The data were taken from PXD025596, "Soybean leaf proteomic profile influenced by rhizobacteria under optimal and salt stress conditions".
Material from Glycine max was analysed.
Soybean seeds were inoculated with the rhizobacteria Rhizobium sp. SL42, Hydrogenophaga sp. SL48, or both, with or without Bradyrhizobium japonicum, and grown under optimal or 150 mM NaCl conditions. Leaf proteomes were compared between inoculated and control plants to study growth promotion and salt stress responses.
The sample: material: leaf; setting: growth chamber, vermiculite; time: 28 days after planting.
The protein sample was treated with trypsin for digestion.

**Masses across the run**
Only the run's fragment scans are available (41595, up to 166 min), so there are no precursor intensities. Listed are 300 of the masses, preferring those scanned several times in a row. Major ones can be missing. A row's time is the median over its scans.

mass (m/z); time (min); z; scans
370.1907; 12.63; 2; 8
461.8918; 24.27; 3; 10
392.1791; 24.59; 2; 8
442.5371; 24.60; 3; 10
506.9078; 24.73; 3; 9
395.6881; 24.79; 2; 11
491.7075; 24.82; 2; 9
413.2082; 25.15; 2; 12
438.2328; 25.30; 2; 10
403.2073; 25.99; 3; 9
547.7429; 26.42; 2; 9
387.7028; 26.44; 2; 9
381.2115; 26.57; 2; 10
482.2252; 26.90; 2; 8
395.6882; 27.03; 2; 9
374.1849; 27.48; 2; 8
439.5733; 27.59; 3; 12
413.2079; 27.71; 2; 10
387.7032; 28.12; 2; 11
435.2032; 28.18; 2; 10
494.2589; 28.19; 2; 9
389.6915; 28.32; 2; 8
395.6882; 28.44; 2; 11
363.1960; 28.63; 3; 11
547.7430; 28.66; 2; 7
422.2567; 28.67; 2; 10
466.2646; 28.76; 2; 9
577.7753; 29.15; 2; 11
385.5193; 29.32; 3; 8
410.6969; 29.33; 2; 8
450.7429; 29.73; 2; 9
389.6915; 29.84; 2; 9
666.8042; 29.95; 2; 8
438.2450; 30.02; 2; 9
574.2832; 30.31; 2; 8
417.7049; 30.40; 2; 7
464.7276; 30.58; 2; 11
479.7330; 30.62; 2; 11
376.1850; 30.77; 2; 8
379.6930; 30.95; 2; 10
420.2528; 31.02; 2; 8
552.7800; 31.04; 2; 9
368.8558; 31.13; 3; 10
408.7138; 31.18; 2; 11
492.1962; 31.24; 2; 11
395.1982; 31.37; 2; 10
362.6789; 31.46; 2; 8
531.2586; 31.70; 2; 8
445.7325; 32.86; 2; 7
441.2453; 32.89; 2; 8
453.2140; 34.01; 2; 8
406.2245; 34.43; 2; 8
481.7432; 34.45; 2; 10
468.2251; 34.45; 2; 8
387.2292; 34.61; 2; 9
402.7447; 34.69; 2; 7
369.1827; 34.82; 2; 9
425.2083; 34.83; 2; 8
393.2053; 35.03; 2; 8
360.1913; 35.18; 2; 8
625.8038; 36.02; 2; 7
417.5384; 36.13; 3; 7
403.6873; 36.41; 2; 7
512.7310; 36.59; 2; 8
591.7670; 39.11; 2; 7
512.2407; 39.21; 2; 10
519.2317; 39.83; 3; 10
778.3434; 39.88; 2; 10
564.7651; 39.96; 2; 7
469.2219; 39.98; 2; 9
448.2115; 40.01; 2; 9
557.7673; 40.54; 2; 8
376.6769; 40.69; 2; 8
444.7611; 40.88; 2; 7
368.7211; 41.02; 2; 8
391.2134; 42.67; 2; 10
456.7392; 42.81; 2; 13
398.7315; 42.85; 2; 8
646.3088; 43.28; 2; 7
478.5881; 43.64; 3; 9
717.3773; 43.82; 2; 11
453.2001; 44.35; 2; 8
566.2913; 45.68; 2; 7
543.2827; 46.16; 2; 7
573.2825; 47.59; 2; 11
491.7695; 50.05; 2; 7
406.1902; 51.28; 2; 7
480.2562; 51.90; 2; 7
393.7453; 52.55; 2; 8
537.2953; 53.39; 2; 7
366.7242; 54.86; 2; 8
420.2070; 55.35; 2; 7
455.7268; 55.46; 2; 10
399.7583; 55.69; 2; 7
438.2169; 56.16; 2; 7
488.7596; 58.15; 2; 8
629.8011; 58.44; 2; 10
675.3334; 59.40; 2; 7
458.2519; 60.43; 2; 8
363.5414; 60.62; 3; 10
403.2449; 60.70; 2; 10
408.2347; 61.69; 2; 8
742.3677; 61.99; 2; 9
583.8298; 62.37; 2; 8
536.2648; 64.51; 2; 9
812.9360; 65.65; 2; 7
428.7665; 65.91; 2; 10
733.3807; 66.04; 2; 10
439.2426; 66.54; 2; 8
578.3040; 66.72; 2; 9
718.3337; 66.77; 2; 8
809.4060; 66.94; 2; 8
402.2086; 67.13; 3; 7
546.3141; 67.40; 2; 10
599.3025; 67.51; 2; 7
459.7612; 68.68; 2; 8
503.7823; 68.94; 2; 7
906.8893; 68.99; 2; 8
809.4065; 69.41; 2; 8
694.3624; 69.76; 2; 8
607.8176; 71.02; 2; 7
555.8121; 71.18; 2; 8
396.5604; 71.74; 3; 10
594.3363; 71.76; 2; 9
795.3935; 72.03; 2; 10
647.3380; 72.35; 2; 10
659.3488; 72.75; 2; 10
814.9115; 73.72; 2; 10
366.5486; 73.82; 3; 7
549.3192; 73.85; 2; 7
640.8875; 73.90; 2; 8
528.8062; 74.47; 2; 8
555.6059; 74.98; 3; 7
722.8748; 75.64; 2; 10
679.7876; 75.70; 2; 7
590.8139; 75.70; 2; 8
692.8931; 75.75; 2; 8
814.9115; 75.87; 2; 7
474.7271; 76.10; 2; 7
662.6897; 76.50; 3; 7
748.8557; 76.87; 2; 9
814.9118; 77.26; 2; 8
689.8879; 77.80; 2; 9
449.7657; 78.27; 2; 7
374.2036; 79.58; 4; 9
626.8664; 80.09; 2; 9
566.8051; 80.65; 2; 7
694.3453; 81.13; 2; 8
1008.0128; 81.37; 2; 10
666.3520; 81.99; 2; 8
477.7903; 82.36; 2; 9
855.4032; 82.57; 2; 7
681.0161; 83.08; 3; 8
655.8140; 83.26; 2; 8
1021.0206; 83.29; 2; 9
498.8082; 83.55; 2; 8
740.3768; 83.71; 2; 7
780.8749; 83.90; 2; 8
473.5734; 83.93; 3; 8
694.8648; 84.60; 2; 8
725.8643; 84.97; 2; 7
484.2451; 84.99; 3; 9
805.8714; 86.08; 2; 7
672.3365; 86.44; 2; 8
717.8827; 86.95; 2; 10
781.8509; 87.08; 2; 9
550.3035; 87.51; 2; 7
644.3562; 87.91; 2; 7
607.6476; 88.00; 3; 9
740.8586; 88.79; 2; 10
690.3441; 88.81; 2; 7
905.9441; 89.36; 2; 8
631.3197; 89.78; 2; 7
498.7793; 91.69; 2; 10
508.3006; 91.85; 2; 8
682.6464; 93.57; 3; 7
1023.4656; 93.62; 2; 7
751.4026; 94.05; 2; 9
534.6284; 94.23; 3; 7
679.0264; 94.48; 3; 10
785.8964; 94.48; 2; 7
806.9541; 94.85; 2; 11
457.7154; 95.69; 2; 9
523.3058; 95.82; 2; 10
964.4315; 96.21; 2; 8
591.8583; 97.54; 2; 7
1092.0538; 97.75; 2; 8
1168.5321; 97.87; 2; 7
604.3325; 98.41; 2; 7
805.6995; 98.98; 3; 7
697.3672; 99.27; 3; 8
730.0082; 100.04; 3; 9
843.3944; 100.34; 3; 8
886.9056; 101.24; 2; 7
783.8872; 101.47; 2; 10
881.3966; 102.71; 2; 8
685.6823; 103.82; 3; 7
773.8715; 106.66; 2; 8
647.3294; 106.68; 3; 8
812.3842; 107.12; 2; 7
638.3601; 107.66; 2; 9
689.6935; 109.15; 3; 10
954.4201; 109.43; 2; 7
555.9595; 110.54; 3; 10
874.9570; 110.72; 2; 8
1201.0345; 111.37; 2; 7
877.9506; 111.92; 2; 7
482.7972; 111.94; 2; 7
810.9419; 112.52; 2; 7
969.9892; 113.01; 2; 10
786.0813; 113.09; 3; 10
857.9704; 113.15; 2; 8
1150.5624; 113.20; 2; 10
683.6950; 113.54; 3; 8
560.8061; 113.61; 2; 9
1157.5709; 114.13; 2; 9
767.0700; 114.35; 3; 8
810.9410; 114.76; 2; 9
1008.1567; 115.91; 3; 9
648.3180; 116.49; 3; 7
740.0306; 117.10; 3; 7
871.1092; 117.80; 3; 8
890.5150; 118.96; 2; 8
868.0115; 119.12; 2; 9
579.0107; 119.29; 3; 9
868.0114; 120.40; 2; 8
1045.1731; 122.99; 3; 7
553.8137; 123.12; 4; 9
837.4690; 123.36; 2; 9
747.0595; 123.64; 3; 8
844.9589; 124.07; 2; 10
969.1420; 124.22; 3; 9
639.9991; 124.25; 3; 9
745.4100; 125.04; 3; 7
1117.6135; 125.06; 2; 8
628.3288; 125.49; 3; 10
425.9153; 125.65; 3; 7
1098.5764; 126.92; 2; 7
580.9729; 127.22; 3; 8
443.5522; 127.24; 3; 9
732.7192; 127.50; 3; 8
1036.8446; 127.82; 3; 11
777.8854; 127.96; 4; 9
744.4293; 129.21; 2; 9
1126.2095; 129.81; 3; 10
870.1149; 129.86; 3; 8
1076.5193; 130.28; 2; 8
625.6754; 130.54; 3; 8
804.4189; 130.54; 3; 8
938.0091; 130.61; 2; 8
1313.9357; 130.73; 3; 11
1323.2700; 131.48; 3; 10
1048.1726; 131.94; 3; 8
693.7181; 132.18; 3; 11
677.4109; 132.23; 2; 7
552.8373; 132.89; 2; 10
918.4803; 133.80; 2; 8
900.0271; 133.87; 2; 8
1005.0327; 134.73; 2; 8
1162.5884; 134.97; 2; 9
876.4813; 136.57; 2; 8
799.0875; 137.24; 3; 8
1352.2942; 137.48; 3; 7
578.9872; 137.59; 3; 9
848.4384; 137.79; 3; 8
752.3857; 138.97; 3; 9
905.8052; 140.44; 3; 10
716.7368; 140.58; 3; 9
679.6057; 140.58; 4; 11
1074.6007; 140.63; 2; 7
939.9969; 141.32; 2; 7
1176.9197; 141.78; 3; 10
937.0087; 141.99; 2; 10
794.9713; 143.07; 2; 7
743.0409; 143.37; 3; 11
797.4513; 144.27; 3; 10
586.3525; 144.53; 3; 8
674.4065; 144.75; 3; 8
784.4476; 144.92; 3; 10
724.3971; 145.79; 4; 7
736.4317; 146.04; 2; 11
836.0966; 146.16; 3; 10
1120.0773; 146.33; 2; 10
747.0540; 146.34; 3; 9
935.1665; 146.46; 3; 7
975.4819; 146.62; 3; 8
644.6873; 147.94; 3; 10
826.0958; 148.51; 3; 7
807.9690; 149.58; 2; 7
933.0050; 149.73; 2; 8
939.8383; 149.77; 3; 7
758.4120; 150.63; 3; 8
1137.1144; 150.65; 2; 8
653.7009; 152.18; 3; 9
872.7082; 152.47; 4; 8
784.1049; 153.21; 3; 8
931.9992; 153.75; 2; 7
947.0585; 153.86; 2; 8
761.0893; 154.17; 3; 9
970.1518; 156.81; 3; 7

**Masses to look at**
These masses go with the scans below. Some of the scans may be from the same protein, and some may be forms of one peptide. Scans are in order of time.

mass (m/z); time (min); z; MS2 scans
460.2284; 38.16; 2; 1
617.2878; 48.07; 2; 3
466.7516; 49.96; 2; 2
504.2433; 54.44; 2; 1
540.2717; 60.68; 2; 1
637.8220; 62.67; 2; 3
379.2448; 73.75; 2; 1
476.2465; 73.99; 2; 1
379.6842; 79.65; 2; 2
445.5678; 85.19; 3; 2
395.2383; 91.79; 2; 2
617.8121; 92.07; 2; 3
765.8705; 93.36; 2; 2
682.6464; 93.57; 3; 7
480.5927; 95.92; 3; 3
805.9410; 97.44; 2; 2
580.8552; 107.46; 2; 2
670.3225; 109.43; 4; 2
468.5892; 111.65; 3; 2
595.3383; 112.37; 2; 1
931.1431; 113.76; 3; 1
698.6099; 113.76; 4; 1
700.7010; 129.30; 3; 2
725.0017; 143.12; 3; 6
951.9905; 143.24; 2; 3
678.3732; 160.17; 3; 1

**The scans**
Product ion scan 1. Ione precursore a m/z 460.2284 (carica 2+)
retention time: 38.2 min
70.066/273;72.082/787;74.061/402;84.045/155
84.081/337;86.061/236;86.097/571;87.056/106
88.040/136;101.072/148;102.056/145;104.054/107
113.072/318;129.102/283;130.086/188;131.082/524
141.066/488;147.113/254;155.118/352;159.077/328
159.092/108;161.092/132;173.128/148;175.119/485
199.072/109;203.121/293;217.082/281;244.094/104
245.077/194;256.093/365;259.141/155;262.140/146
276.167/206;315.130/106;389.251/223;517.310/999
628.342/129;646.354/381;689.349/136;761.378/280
Best match: GTDEGALTR
Estimated probability: 99%
Source protein: Annexin (ANNEXIN, G3E7M9)
Labelled peaks: y5 517.310 | immonium L/I 86.097 | a2 131.082 | b2-18 141.066 | y1 175.119 | immonium T 74.061 | y6 646.354 | b3-18 256.093 | b2 159.077 | TD internal 217.082 | y7 761.378 | y3 389.251 | y2 276.167 | DE internal 245.077 | immonium E-18 84.045 | y2-17 259.141 | immonium E 102.056 | immonium D 88.040 | y6-18 628.342 | TD-18 internal 199.072

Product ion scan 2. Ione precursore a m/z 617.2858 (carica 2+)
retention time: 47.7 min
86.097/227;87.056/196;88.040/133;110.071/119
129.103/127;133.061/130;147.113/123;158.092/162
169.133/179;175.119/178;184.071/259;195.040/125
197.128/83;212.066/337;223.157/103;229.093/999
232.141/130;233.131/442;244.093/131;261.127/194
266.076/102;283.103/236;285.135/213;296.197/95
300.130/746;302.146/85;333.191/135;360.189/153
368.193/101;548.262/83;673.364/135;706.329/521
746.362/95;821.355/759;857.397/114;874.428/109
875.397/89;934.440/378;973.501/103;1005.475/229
Best match: NNAIDGTC[+57.0215]GVGR
Estimated probability: 99%
Source protein: Thiamine thiazole synthase, chloroplastic (LOC100794288, I1NGA6)
Labelled peaks: b2 229.093 | y8 821.355 | b3 300.130 | y7 706.329 | y9 934.440 | b2-17 212.066 | b3-17 283.103 | y10 1005.475 | immonium L/I 86.097 | a1 87.056 | y1 175.119 | y1-17 158.092 | immonium D 88.040 | y2 232.141 | y5 548.262

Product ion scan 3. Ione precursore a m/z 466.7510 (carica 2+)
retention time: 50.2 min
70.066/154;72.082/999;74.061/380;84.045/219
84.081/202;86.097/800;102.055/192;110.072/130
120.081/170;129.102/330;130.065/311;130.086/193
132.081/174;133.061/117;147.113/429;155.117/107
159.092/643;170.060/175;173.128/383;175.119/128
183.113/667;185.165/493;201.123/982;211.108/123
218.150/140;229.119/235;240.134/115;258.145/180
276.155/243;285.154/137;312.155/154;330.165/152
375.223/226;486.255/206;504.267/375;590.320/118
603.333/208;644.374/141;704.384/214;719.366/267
Best match: EVTVEVEK
Estimated probability: 99%
Source protein: adenylate kinase (LOC100814972, A0A0R0FND9)
Labelled peaks: immonium V 72.082 | a2 201.123 | y1 147.113 | immonium T 74.061 | y4 504.267 | y1-18 129.102 | y2 276.155 | b2 229.119 | y3 375.223 | immonium E-18 84.045 | y6 704.384 | y5 603.333 | y4-18 486.255 | immonium K-17 84.081 | y1-17 130.086 | a1 102.055 | y2-18 258.145 | b3-18 312.155 | b3 330.165 | b2-18 211.108

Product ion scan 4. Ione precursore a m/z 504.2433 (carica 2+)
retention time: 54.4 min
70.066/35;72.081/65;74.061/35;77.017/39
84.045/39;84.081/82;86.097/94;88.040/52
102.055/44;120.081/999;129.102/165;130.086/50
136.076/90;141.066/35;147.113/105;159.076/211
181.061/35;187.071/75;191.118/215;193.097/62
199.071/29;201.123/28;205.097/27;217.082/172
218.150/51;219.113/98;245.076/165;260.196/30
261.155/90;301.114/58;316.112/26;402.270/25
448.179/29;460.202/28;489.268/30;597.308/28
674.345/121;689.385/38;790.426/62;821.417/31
Best match: DAFGQDINK
Estimated probability: 99%
Source protein: Annexin (ANNEXIN, G3E7M9)
Labelled peaks: immonium F 120.081 | AF-28 internal 191.118 | a2 159.076 | y1-18 129.102 | y6 674.345 | y1 147.113 | AF internal 219.113 | immonium L/I 86.097 | y2 261.155 | immonium K-17 84.081 | b2 187.071 | GQD internal 301.114 | a1 88.040 | y1-17 130.086 | immonium Q-17 84.045 | y7 821.417 | y4 489.268 | FGQD internal 448.179 | FG internal 205.097

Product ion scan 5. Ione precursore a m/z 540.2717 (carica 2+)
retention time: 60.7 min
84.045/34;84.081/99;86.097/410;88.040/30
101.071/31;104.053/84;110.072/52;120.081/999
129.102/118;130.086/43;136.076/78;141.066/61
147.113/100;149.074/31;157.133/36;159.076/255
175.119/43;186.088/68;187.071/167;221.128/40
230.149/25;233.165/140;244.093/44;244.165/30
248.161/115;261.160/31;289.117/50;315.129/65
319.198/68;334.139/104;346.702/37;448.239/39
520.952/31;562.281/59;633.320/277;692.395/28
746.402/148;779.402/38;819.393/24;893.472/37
Best match: DAFLANEATK
Estimated probability: 99%
Source protein: Annexin (ANNEXIN, G3E7M9)
Labelled peaks: immonium F 120.081 | immonium L/I 86.097 | y6 633.320 | a2 159.076 | b2 187.071 | y7 746.402 | FL-28 internal 233.165 | y1-18 129.102 | y2 248.161 | b3 334.139 | y1 147.113 | immonium K-17 84.081 | AN internal 186.088 | y3 319.198 | ANE internal 315.129 | y5 562.281 | NE internal 244.093 | y1-17 130.086 | y4 448.239 | y8 893.472 | immonium E-18 84.045 | FL internal 261.160 | a1 88.040 | y2-18 230.149

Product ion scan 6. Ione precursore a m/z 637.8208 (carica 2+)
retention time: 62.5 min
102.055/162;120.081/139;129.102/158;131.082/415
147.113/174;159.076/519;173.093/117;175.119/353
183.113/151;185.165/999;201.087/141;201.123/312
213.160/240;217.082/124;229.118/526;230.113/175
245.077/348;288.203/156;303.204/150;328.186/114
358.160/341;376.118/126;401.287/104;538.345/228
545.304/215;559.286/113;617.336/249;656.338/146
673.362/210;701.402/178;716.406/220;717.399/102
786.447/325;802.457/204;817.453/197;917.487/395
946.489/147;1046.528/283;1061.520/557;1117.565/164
Best match: LDEMLQNQGVK
Estimated probability: 90%
Source protein: adenylate kinase (LOC100814972, A0A0R0FND9)
Labelled peaks: b2 229.118 | y8 917.487 | b3 358.160 | y7 786.447 | a2 201.123 | y9 1046.528 | y5 545.304 | y6 673.362 | y1 147.113 | immonium E 102.055 | y1-18 129.102 | y3 303.204 | y6-17 656.338 | DEM internal 376.118
Further peaks fit a co-eluting peptide: LVDETVNSQLR (2+), giving y1 175.119 | b2 213.160 | y2 288.203 | b3 328.186 | y5 617.336 | y6 716.406 | y7 817.453 | y8 946.489 | y9 1061.520

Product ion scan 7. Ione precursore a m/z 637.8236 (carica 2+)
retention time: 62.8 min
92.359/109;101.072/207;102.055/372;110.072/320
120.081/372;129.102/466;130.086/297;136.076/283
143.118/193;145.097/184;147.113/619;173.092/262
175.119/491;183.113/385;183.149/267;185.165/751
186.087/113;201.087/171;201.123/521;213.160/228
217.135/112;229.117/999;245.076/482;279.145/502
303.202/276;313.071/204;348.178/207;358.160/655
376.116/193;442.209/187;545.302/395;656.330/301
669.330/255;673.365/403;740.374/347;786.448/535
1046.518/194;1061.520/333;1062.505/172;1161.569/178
The same precursor as scan 6 and at about the same time. The peaks in common include scan 6's b2, b3, y1, y3, y5, y6, y7 and y9.
Best match: LDEMLQNQGVK
Estimated probability: 99%
Source protein: adenylate kinase (LOC100814972, A0A0R0FND9)
Labelled peaks: b2 229.117 | b3 358.160 | y1 147.113 | y7 786.448 | a2 201.123 | y1-18 129.102 | y6 673.365 | y5 545.302 | immonium E 102.055 | y6-17 656.330 | y1-17 130.086 | y3 303.202 | immonium Q 101.072 | y9 1046.518 | DEM internal 376.116 | y10 1161.569

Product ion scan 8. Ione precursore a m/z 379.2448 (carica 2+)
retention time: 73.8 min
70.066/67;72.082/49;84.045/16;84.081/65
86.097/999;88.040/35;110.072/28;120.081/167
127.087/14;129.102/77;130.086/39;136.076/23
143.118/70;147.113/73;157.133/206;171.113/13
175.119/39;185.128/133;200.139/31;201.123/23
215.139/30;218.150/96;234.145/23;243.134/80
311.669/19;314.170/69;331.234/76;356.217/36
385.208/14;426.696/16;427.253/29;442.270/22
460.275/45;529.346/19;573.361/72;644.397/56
Best match: LALELAK
Estimated probability: 75%
Alternative assignments: IALEIAK 20%
I/L variants: identical fragment masses.
Source protein: DJ-1/PfpI domain-containing protein (LOC100803116, I1LV54)
Labelled peaks for the first candidate: immonium L/I 86.097 | a2 157.133 | b2 185.128 | y2 218.150 | LE internal 243.134 | y1-18 129.102 | y3 331.234 | y1 147.113 | y5 573.361 | ALE internal 314.170 | immonium K-17 84.081 | y6 644.397 | y4 460.275 | y1-17 130.086 | LEL internal 356.217 | y2-18 200.139 | LE-28 internal 215.139 | b4 427.253 | y2-17 201.123 | y4-18 442.270 | immonium E-18 84.045

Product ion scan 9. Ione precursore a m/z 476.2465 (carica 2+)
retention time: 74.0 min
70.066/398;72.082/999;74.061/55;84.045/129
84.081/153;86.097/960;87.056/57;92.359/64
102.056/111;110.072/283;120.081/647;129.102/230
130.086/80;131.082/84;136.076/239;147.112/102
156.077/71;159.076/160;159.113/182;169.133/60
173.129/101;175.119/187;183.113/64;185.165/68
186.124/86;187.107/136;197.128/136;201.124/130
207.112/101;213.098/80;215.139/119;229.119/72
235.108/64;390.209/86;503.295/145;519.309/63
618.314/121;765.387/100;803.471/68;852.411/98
Best match: VSFDLAGSR
Estimated probability: 99%
Source protein: Peptidase A1 domain-containing protein (LOC100794269, I1NCM4)
Labelled peaks: immonium V 72.082 | immonium L/I 86.097 | immonium F 120.081 | y1 175.119 | a2 159.113 | y5 503.295 | b2 187.107 | DL-28 internal 201.124 | y6 618.314 | SF-28 internal 207.112 | y7 765.387 | y8 852.411 | y4 390.209 | DL internal 229.119 | SF internal 235.108

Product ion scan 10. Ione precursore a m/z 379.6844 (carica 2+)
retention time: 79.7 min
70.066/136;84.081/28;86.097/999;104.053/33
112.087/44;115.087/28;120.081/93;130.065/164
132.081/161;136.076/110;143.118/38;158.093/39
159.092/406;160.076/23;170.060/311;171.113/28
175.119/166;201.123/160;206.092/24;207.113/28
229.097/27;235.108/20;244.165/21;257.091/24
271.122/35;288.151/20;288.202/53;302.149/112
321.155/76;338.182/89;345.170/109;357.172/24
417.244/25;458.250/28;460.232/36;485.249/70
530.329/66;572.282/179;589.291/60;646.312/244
Best match: unknown

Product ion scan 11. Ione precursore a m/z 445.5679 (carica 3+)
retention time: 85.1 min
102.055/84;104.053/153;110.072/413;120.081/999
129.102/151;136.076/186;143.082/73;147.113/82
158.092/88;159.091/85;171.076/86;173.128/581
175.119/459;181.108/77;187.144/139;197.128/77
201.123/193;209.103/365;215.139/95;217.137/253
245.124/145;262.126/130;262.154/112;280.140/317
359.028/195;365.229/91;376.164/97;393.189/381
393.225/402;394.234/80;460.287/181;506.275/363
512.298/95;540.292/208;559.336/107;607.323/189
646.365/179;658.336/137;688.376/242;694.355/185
Best match: HAALFTSTIMSR
Estimated probability: 99%
Source protein: Thiamine thiazole synthase, chloroplastic (LOC100794288, I1NGA6)
Labelled peaks: immonium F 120.081 | y1 175.119 | immonium H 110.072 | b4 393.225 | y3 393.189 | b2 209.103 | y4 506.275 | b3 280.140 | b5 540.292 | y5 607.323 | y6 694.355 | immonium M 104.053 | y2-17 245.124 | TI-28 internal 187.144 | b3-18 262.126 | y3-17 376.164 | TI internal 215.139 | a5 512.298 | a4 365.229 | y1-17 158.092 | TI-18 internal 197.128 | a2 181.108 | AA internal 143.082

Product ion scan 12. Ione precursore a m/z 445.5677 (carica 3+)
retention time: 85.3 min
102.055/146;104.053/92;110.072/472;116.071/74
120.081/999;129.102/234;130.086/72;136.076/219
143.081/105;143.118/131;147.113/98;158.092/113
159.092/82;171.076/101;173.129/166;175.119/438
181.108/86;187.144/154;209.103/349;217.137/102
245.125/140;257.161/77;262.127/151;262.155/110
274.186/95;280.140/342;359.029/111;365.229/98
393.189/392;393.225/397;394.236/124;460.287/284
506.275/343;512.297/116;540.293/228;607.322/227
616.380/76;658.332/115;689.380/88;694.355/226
The same precursor as scan 11 and at about the same time. Recurring here: that scan's b3, b4, b5, y1, y3, y4, y5 and y6.
Best match: HAALFTSTIMSR
Estimated probability: 99%
Source protein: Thiamine thiazole synthase, chloroplastic (LOC100794288, I1NGA6)
Labelled peaks: immonium F 120.081 | immonium H 110.072 | y1 175.119 | b4 393.225 | y3 393.189 | b2 209.103 | y4 506.275 | b3 280.140 | b5 540.293 | y5 607.322 | y6 694.355 | b3-18 262.127 | y2-17 245.125 | a5 512.297 | y1-17 158.092 | AA internal 143.081 | a4 365.229 | immonium M 104.053 | a2 181.108

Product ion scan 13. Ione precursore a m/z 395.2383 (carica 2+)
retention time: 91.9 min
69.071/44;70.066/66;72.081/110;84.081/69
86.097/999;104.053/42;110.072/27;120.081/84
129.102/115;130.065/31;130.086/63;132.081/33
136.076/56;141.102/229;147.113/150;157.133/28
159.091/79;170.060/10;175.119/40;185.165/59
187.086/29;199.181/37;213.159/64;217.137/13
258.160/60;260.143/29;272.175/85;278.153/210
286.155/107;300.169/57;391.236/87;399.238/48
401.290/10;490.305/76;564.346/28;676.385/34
Best match: no confident match

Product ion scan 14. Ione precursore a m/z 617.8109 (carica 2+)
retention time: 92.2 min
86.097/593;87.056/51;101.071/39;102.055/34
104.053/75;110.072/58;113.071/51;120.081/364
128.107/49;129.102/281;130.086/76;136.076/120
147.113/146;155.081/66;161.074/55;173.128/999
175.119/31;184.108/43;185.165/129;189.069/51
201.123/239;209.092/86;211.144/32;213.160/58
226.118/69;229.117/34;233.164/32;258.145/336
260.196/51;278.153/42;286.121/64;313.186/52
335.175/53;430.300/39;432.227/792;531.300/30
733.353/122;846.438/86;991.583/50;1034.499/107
Best match: SIGMIDSVPGMK
Estimated probability: 99%
Source protein: Thiamine thiazole synthase, chloroplastic (LOC100794288, I1NGA6)
Labelled peaks: a2 173.128 | y4 432.227 | immonium L/I 86.097 | b3 258.145 | y1-18 129.102 | b2 201.123 | y1 147.113 | y7 733.353 | y10 1034.499 | y8 846.438 | y1-17 130.086 | immonium M 104.053 | PG internal 155.081 | PGM internal 286.121 | GM-28 internal 161.074 | y3 335.175 | GM internal 189.069 | y2 278.153 | ID internal 229.117 | y5 531.300

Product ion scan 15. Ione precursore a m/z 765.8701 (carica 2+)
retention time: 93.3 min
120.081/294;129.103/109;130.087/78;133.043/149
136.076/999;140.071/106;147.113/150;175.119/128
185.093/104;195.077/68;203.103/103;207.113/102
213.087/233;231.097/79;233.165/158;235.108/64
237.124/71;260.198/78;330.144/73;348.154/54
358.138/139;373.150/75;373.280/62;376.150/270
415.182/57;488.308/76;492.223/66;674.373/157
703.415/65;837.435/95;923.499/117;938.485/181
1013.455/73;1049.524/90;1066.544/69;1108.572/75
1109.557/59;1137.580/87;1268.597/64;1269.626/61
Best match: ETYAQTYGEDLLK
Estimated probability: 99%
Source protein: Annexin (ANNEXIN, G3E7M9)
Labelled peaks: immonium Y 136.076 | b3-18 376.150 | b2-18 213.087 | y8 938.485 | y6 674.373 | y1 147.113 | y1-18 129.103 | a2 203.103 | YA-28 internal 207.113 | y7 837.435 | y9-17 1049.524 | y10 1137.580 | b2 231.097 | y2 260.198 | y1-17 130.087 | y4 488.308 | y9 1066.544 | YA internal 235.108 | y3 373.280 | GEDL internal 415.182

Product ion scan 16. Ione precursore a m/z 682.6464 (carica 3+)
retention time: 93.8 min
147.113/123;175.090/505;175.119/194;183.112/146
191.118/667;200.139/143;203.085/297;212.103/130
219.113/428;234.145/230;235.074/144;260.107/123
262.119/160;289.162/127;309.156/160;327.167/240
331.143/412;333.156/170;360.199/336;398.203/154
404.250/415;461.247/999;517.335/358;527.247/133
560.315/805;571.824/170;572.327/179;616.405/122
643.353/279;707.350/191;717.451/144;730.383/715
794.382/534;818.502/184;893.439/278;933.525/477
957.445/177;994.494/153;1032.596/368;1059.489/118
Best match: AFNPTQAEETYSM[+15.9949]VTANR
Estimated probability: 99%
Source protein: Photosystem II D2 protein (psbD, Q2PMT8)
Labelled peaks: y4 461.247 | y5 560.315 | y7-64 730.383 | a2 191.118 | y7 794.382 | b2 219.113 | y3 360.199 | y6-64 643.353 | PTQ internal 327.167 | y1 175.119 | y6 707.350 | y8 957.445 | b3 333.156 | PTQ-18 internal 309.156 | PTQA internal 398.203 | y9-64 994.494 | PTQAE internal 527.247 | y2 289.162
Further peaks fit a co-eluting peptide: AMQVDTTVLGLSK (2+), giving y1 147.113 | b2 203.085 | y2 234.145 | b3 331.143 | y4 404.250 | y5 517.335 | y6 616.405 | y7 717.451 | y8 818.502 | y9 933.525 | y10 1032.596

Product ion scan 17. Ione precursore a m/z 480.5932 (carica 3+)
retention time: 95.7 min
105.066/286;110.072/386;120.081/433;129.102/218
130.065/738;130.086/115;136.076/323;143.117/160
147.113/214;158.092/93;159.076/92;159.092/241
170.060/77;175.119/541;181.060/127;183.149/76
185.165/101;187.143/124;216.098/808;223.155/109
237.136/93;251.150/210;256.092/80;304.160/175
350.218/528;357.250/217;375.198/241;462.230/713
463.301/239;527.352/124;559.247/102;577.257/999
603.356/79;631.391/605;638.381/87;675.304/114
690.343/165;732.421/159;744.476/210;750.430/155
Best match: LVHLWTLDSAER
Estimated probability: 99%
Source protein: Annexin (ANNEXIN, G3E7M9)
Labelled peaks: y5 577.257 | y4 462.230 | y1 175.119 | b3 350.218 | immonium H 110.072 | y3 375.198 | immonium W 159.092 | b4 463.301 | HL internal 251.150 | y2 304.160 | y6 690.343 | b6-18 732.421 | b6 750.430 | HL-28 internal 223.155 | y5-18 559.247 | a2 185.165 | y1-17 158.092 | VH internal 237.136 | SA internal 159.076

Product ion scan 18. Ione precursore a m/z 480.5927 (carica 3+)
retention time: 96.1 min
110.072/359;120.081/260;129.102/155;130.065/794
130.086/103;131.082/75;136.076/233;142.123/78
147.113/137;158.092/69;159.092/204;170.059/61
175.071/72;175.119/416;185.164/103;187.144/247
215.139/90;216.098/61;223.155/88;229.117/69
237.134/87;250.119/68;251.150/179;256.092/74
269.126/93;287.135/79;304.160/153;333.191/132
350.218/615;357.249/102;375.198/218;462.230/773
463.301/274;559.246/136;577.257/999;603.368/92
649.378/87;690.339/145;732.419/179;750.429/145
The same precursor as scan 17 and at about the same time. Recurring here: that scan's b4, b6, y1, y2, y3, y4, y5 and y6.
Best match: LVHLWTLDSAER
Estimated probability: 99%
Source protein: Annexin (ANNEXIN, G3E7M9)
Labelled peaks: y5 577.257 | y4 462.230 | b3 350.218 | y1 175.119 | immonium H 110.072 | b4 463.301 | TL-28 internal 187.144 | y3 375.198 | immonium W 159.092 | b6-18 732.419 | HL internal 251.150 | y2 304.160 | y6 690.339 | b6 750.429 | y5-18 559.246 | a2 185.164 | TL internal 215.139 | HL-28 internal 223.155 | VH internal 237.134 | b5 649.378 | y2-17 287.135 | y1-17 158.092 | LD internal 229.117

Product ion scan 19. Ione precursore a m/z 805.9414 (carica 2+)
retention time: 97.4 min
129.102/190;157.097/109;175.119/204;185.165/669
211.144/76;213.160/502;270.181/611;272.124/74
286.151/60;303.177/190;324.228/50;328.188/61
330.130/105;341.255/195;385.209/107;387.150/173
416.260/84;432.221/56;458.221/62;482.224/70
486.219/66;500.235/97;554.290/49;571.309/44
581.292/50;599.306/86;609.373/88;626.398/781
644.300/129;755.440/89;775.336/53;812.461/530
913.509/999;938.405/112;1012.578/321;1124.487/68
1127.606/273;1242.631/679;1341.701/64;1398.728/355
Best match: VLGVDDVTGEPLIQR
Estimated probability: 99%
Source protein: adenylate kinase (LOC100814972, A0A0R0FND9)
Labelled peaks: y8 913.509 | y5 626.398 | y11 1242.631 | a2 185.165 | b3 270.181 | y7 812.461 | b2 213.160 | y13 1398.728 | y9 1012.578 | y10 1127.606 | y1 175.119 | y2 303.177 | GV-28 internal 129.102 | GVDD internal 387.150 | GV internal 157.097 | LGVD internal 385.209 | VDD internal 330.130 | y6 755.440 | y5-17 609.373 | b6 599.306 | y3 416.260 | PL internal 211.144 | GVD internal 272.124 | y12 1341.701 | y2-17 286.151 | PLI internal 324.228 | b6-18 581.292 | a6 571.309

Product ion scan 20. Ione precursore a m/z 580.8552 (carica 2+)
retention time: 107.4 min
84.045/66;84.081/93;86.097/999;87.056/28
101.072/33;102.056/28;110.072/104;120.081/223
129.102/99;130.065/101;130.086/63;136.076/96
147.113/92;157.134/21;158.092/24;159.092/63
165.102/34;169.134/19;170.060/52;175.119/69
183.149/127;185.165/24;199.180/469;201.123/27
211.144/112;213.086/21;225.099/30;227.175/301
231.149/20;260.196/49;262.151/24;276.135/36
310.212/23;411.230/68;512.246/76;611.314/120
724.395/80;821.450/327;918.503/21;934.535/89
Best match: LILPLVSSYR
Estimated probability: 99%
Source protein: Annexin (ANNEXIN, G3E7M9)
Labelled peaks: immonium L/I 86.097 | a2 199.180 | y7 821.450 | b2 227.175 | LP-28 internal 183.149 | y5 611.314 | LP internal 211.144 | immonium Y 136.076 | y8 934.535 | y6 724.395 | y4 512.246 | y1 175.119 | y7^2 411.230 | y1-17 158.092 | PLV internal 310.212

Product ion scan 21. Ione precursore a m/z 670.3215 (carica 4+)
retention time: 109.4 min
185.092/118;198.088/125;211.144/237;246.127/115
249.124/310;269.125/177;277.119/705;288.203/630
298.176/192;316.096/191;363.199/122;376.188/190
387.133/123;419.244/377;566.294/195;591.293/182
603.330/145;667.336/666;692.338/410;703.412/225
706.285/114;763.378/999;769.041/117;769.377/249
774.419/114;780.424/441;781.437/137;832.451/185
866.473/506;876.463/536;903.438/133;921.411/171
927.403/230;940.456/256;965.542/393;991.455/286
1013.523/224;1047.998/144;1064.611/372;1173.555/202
Best match: GTQSPIIKDEYC[+57.0215]LC[+57.0215]HLATGDMLR
Estimated probability: 99%
Source protein: adenylate kinase (LOC100814972, A0A0R0FND9)
Labelled peaks: y7 763.378 | y2 288.203 | y8 876.463 | y6 692.338 | y3 419.244 | y16^2 991.455 | y19^3 iso1 769.377 | PI internal 211.144 | y15^2 927.403 | y9 1013.523 | y10 1173.555 | b6-18 566.294 | SPI internal 298.176 | y5 591.293 | b3-18 269.125 | y17^2 1047.998 | SP internal 185.092 | y19^3 769.041

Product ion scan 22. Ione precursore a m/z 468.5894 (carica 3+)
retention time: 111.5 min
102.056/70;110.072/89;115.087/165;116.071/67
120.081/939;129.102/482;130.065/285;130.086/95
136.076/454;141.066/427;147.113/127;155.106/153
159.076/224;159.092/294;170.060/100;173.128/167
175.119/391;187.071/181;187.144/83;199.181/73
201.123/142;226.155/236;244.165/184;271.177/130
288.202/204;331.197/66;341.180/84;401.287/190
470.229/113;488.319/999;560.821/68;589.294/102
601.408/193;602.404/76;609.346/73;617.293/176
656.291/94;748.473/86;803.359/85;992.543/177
Best match: ADPKDEFLSLLR
Estimated probability: 99%
Source protein: Annexin (ANNEXIN, G3E7M9)
Labelled peaks: y4 488.319 | immonium F 120.081 | y1 175.119 | PK internal 226.155 | a2 159.076 | y2 288.202 | y5 601.408 | y3 401.287 | b2 187.071 | y8 992.543 | PKDEF internal 617.293 | LS-28 internal 173.128 | LS internal 201.123 | y2-17 271.177 | b6 656.291 | y6 748.473 | b7 803.359 | DPK internal 341.180 | y10^2 609.346 | immonium E 102.056 | y9^2 560.821

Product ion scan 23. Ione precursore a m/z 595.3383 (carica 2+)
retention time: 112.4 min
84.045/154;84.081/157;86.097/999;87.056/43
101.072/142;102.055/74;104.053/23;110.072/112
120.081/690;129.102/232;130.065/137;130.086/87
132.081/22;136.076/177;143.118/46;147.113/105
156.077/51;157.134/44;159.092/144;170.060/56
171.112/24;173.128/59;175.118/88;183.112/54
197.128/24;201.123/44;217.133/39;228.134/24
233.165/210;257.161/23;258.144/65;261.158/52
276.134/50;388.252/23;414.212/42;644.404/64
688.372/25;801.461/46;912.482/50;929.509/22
Best match: LFQLNWLQK
Estimated probability: 99%
Source protein: Glutamine cyclotransferase (LOC100811755, I1L317)
Labelled peaks: immonium L/I 86.097 | immonium F 120.081 | y1-18 129.102 | a2 233.165 | immonium K-17 84.081 | immonium Q-17 84.045 | immonium W 159.092 | immonium Q 101.072 | y1 147.113 | y1-17 130.086 | y2-17 258.144 | b2 261.158 | FQ internal 276.134 | y7-17 912.482 | y6 801.461 | immonium N 87.056 | LNW internal 414.212 | y5 688.372 | LN internal 228.134 | y3 388.252 | y2-18 257.161 | y7 929.509

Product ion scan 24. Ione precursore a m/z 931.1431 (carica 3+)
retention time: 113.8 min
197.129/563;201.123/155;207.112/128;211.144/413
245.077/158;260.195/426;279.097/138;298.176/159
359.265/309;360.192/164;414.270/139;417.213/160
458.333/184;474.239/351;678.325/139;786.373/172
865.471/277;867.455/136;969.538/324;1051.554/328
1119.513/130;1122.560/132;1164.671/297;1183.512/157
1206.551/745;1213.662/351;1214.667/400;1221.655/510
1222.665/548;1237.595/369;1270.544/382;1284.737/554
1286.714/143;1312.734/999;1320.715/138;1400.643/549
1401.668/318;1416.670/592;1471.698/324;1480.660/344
Best match: KPAHLFLDELGVAYDEQEDYVVIK
Estimated probability: 90%
Source protein: Thiamine thiazole synthase, chloroplastic (LOC100794288, I1NGA6)
Labelled peaks: y11 1400.643 | b11 iso1 1222.665 | b11 1221.655 | y2 260.195 | y10 1237.595 | b9 1051.554 | y12 1471.698 | y3 359.265 | y7 865.471 | y4 458.333 | b12 1320.715 | y9 1122.560

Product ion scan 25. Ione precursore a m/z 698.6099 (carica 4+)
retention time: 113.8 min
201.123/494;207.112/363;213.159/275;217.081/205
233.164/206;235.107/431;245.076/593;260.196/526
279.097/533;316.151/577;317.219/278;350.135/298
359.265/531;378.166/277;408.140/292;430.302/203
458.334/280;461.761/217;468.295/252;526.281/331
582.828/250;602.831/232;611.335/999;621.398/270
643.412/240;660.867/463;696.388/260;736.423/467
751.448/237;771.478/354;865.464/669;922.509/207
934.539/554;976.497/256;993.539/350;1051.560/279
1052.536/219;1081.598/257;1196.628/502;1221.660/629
Same neutral mass as scan 24, in a different charge state and at about the same time. The peaks in common include scan 24's b9, b11, y2, y3, y4 and y7.
Best match: KPAHLFLDELGVAYDEQEDYVVIK
Estimated probability: 99%
Source protein: Thiamine thiazole synthase, chloroplastic (LOC100794288, I1NGA6)
Labelled peaks: b11^2 611.335 | y7 865.464 | b11 1221.660 | DE internal 245.076 | YD internal 279.097 | y3 359.265 | y2 260.196 | y6 736.423 | b12^2 660.867 | AY internal 235.107 | AY-28 internal 207.112 | b9^2 526.281 | AYD internal 350.135 | YDE internal 408.140 | y4 458.334 | b9 1051.560 | DYV internal 378.166 | VI internal 213.159 | y5 621.398 | b13^2 696.388 | y8-17 976.497 | b10^2 582.828 | b8^2 461.761 | b8 922.509 | DE-28 internal 217.081

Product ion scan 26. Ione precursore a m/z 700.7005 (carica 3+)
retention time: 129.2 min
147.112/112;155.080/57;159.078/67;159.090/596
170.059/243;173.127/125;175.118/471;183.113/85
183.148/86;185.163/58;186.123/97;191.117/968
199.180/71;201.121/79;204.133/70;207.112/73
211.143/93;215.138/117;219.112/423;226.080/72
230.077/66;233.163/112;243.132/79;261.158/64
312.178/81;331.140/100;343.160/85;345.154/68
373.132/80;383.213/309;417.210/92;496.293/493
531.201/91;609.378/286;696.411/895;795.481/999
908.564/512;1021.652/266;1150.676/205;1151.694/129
Best match: AFSGWGTNEELIVSILAHR
Estimated probability: 99%
Source protein: Annexin (ANNEXIN, G3E7M9)
Labelled peaks: y7 795.481 | a2 191.117 | y6 696.411 | immonium W 159.090 | y8 908.564 | y4 496.293 | y1 175.118 | b2 219.112 | y3 383.213 | y5 609.378 | y9 1021.652 | y10 1150.676 | SI-28 internal 173.127 | EL-28 internal 215.138 | SGW internal 331.140 | SI-18 internal 183.113 | y2 312.178 | NEE internal 373.132 | EL internal 243.132 | SI internal 201.121 | b4-18 345.154

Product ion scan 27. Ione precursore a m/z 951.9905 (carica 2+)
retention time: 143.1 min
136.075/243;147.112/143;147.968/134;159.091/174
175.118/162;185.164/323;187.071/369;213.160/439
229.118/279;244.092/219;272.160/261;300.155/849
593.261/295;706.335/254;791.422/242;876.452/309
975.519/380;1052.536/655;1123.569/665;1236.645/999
Best match: GELVSDDLVVGIIDEAMK
Estimated probability: 90%
Source protein: adenylate kinase (LOC100814972, A0A0R0FND9)
Labelled peaks: b3 300.155 | y9 975.519 | b2 187.071 | y8 876.452 | y5 593.261 | a3 272.160 | y6 706.335 | y1 147.112
Further peaks fit a co-eluting peptide: LVVENILAFNPSFWVR (2+), giving y1 175.118 | b2 213.160 | y6 791.422 | y8 1052.536 | y9 1123.569 | y10 1236.645

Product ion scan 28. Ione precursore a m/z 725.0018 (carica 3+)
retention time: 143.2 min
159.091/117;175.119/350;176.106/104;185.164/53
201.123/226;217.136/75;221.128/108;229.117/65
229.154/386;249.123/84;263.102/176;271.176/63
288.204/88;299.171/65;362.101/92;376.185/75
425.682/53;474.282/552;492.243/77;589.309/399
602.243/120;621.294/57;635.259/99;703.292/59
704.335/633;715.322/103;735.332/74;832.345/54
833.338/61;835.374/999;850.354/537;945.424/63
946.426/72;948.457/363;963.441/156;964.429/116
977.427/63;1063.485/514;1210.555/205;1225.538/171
Best match: FTKDENDLFDIMDDWLR
Estimated probability: 99%
Source protein: Photosystem II D2 protein (psbD, Q2PMT8)
Labelled peaks: y6 835.374 | y5 704.335 | y3 474.282 | b7 850.354 | y8 1063.485 | y4 589.309 | y7 948.457 | y1 175.119 | DL-28 internal 201.123 | y9 1210.555 | FD internal 263.102 | b10 1225.538 | b8 963.441 | immonium W 159.091 | a2 221.128 | MDD internal 362.101 | y2 288.204 | b2 249.123 | b4 492.243 | DLF internal 376.185 | b6 735.332 | b8-18 iso1 946.426 | DL internal 229.117 | y2-17 271.176 | b8-18 945.424 | b7-17 833.338 | b5 621.294 | b7-18 832.345 | b7^2 425.682

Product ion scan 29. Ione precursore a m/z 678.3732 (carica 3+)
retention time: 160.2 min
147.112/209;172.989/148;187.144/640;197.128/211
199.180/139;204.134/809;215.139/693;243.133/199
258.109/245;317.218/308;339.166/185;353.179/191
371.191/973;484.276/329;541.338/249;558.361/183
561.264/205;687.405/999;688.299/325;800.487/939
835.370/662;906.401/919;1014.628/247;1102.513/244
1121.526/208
Best match: APGTTMEFAITLIEQLIGK
Estimated probability: 99%
Source protein: DJ-1/PfpI domain-containing protein (LOC100803116, I1LV54)
Labelled peaks: y6 687.405 | IEQ internal 371.191 | y7 800.487 | b9 906.401 | y2 204.134 | IT internal 215.139 | b8 835.370 | IT-28 internal 187.144 | LIEQ internal 484.276 | b7 688.299 | y3 317.218 | y5-17 541.338 | y9 1014.628 | EQ internal 258.109 | b11-18 1102.513 | IT-18 internal 197.128 | y1 147.112 | IE internal 243.133 | IEQ-18 internal 353.179 | y5 558.361

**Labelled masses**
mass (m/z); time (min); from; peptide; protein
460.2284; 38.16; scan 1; GTDEGALTR; ANNEXIN
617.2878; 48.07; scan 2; NNAIDGTC[+57.0215]GVGR; Thiamine thiazole synthase, chloroplastic (I1NGA6)
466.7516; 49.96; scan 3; EVTVEVEK; adenylate kinase (A0A0R0FND9)
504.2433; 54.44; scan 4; DAFGQDINK; ANNEXIN
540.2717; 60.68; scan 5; DAFLANEATK; ANNEXIN
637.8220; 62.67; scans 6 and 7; LDEMLQNQGVK; adenylate kinase (A0A0R0FND9)
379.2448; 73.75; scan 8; LALELAK (I or L uncertain); DJ-1/PfpI domain-containing protein (I1LV54)
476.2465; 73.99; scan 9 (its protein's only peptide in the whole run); VSFDLAGSR; Peptidase A1 domain-containing protein (I1NCM4) (rests on one peptide)
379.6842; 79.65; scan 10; unassigned; -
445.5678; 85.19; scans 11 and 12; HAALFTSTIMSR; Thiamine thiazole synthase, chloroplastic (I1NGA6)
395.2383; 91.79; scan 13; unassigned; -
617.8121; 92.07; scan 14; SIGMIDSVPGMK; Thiamine thiazole synthase, chloroplastic (I1NGA6)
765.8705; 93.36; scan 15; ETYAQTYGEDLLK; ANNEXIN
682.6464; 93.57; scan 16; AFNPTQAEETYSM[+15.9949]VTANR; psbD
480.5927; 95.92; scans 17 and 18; LVHLWTLDSAER; ANNEXIN
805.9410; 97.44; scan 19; VLGVDDVTGEPLIQR; adenylate kinase (A0A0R0FND9)
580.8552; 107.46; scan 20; LILPLVSSYR; ANNEXIN
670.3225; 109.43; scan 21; GTQSPIIKDEYC[+57.0215]LC[+57.0215]HLATGDMLR; adenylate kinase (A0A0R0FND9)
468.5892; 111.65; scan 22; ADPKDEFLSLLR; ANNEXIN
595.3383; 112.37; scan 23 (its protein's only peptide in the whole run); LFQLNWLQK; Glutamine cyclotransferase (I1L317) (rests on one peptide)
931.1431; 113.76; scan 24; KPAHLFLDELGVAYDEQEDYVVIK; Thiamine thiazole synthase, chloroplastic (I1NGA6)
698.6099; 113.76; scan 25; KPAHLFLDELGVAYDEQEDYVVIK; Thiamine thiazole synthase, chloroplastic (I1NGA6)
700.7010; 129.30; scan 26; AFSGWGTNEELIVSILAHR; ANNEXIN
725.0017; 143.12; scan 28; FTKDENDLFDIMDDWLR; psbD
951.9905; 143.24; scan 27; GELVSDDLVVGIIDEAMK; adenylate kinase (A0A0R0FND9)
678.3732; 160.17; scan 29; APGTTMEFAITLIEQLIGK; DJ-1/PfpI domain-containing protein (I1LV54)

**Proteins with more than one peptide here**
- Scans 1, 4, 5, 15, 17, 18, 20, 22 and 26: 8 peptides of Annexin (ANNEXIN, G3E7M9). These scans cover residues 23-41, 51-63, 76-97, 148-157, 210-218, 222-233 and 258-266 of its 316 residues.
- Scans 2, 11, 12, 14, 24 and 25: 4 peptides of Thiamine thiazole synthase, chloroplastic (LOC100794288, I1NGA6). These scans cover residues 138-173, 248-259 and 322-333 of its 351 residues.
- Scans 3, 6, 7, 19, 21 and 27: 5 peptides of adenylate kinase (LOC100814972, A0A0R0FND9). These scans cover residues 43-65, 85-102, 125-135, 175-189 and 232-239 of its 242 residues.
- Scans 8 and 29: 2 peptides of DJ-1/PfpI domain-containing protein (LOC100803116, I1LV54). These scans cover residues 198-216 and 422-428 of its 435 residues.
- Scans 16 and 28: 2 peptides of Photosystem II D2 protein (psbD, Q2PMT8). These scans cover residues 8-24 and 235-252 of its 353 residues.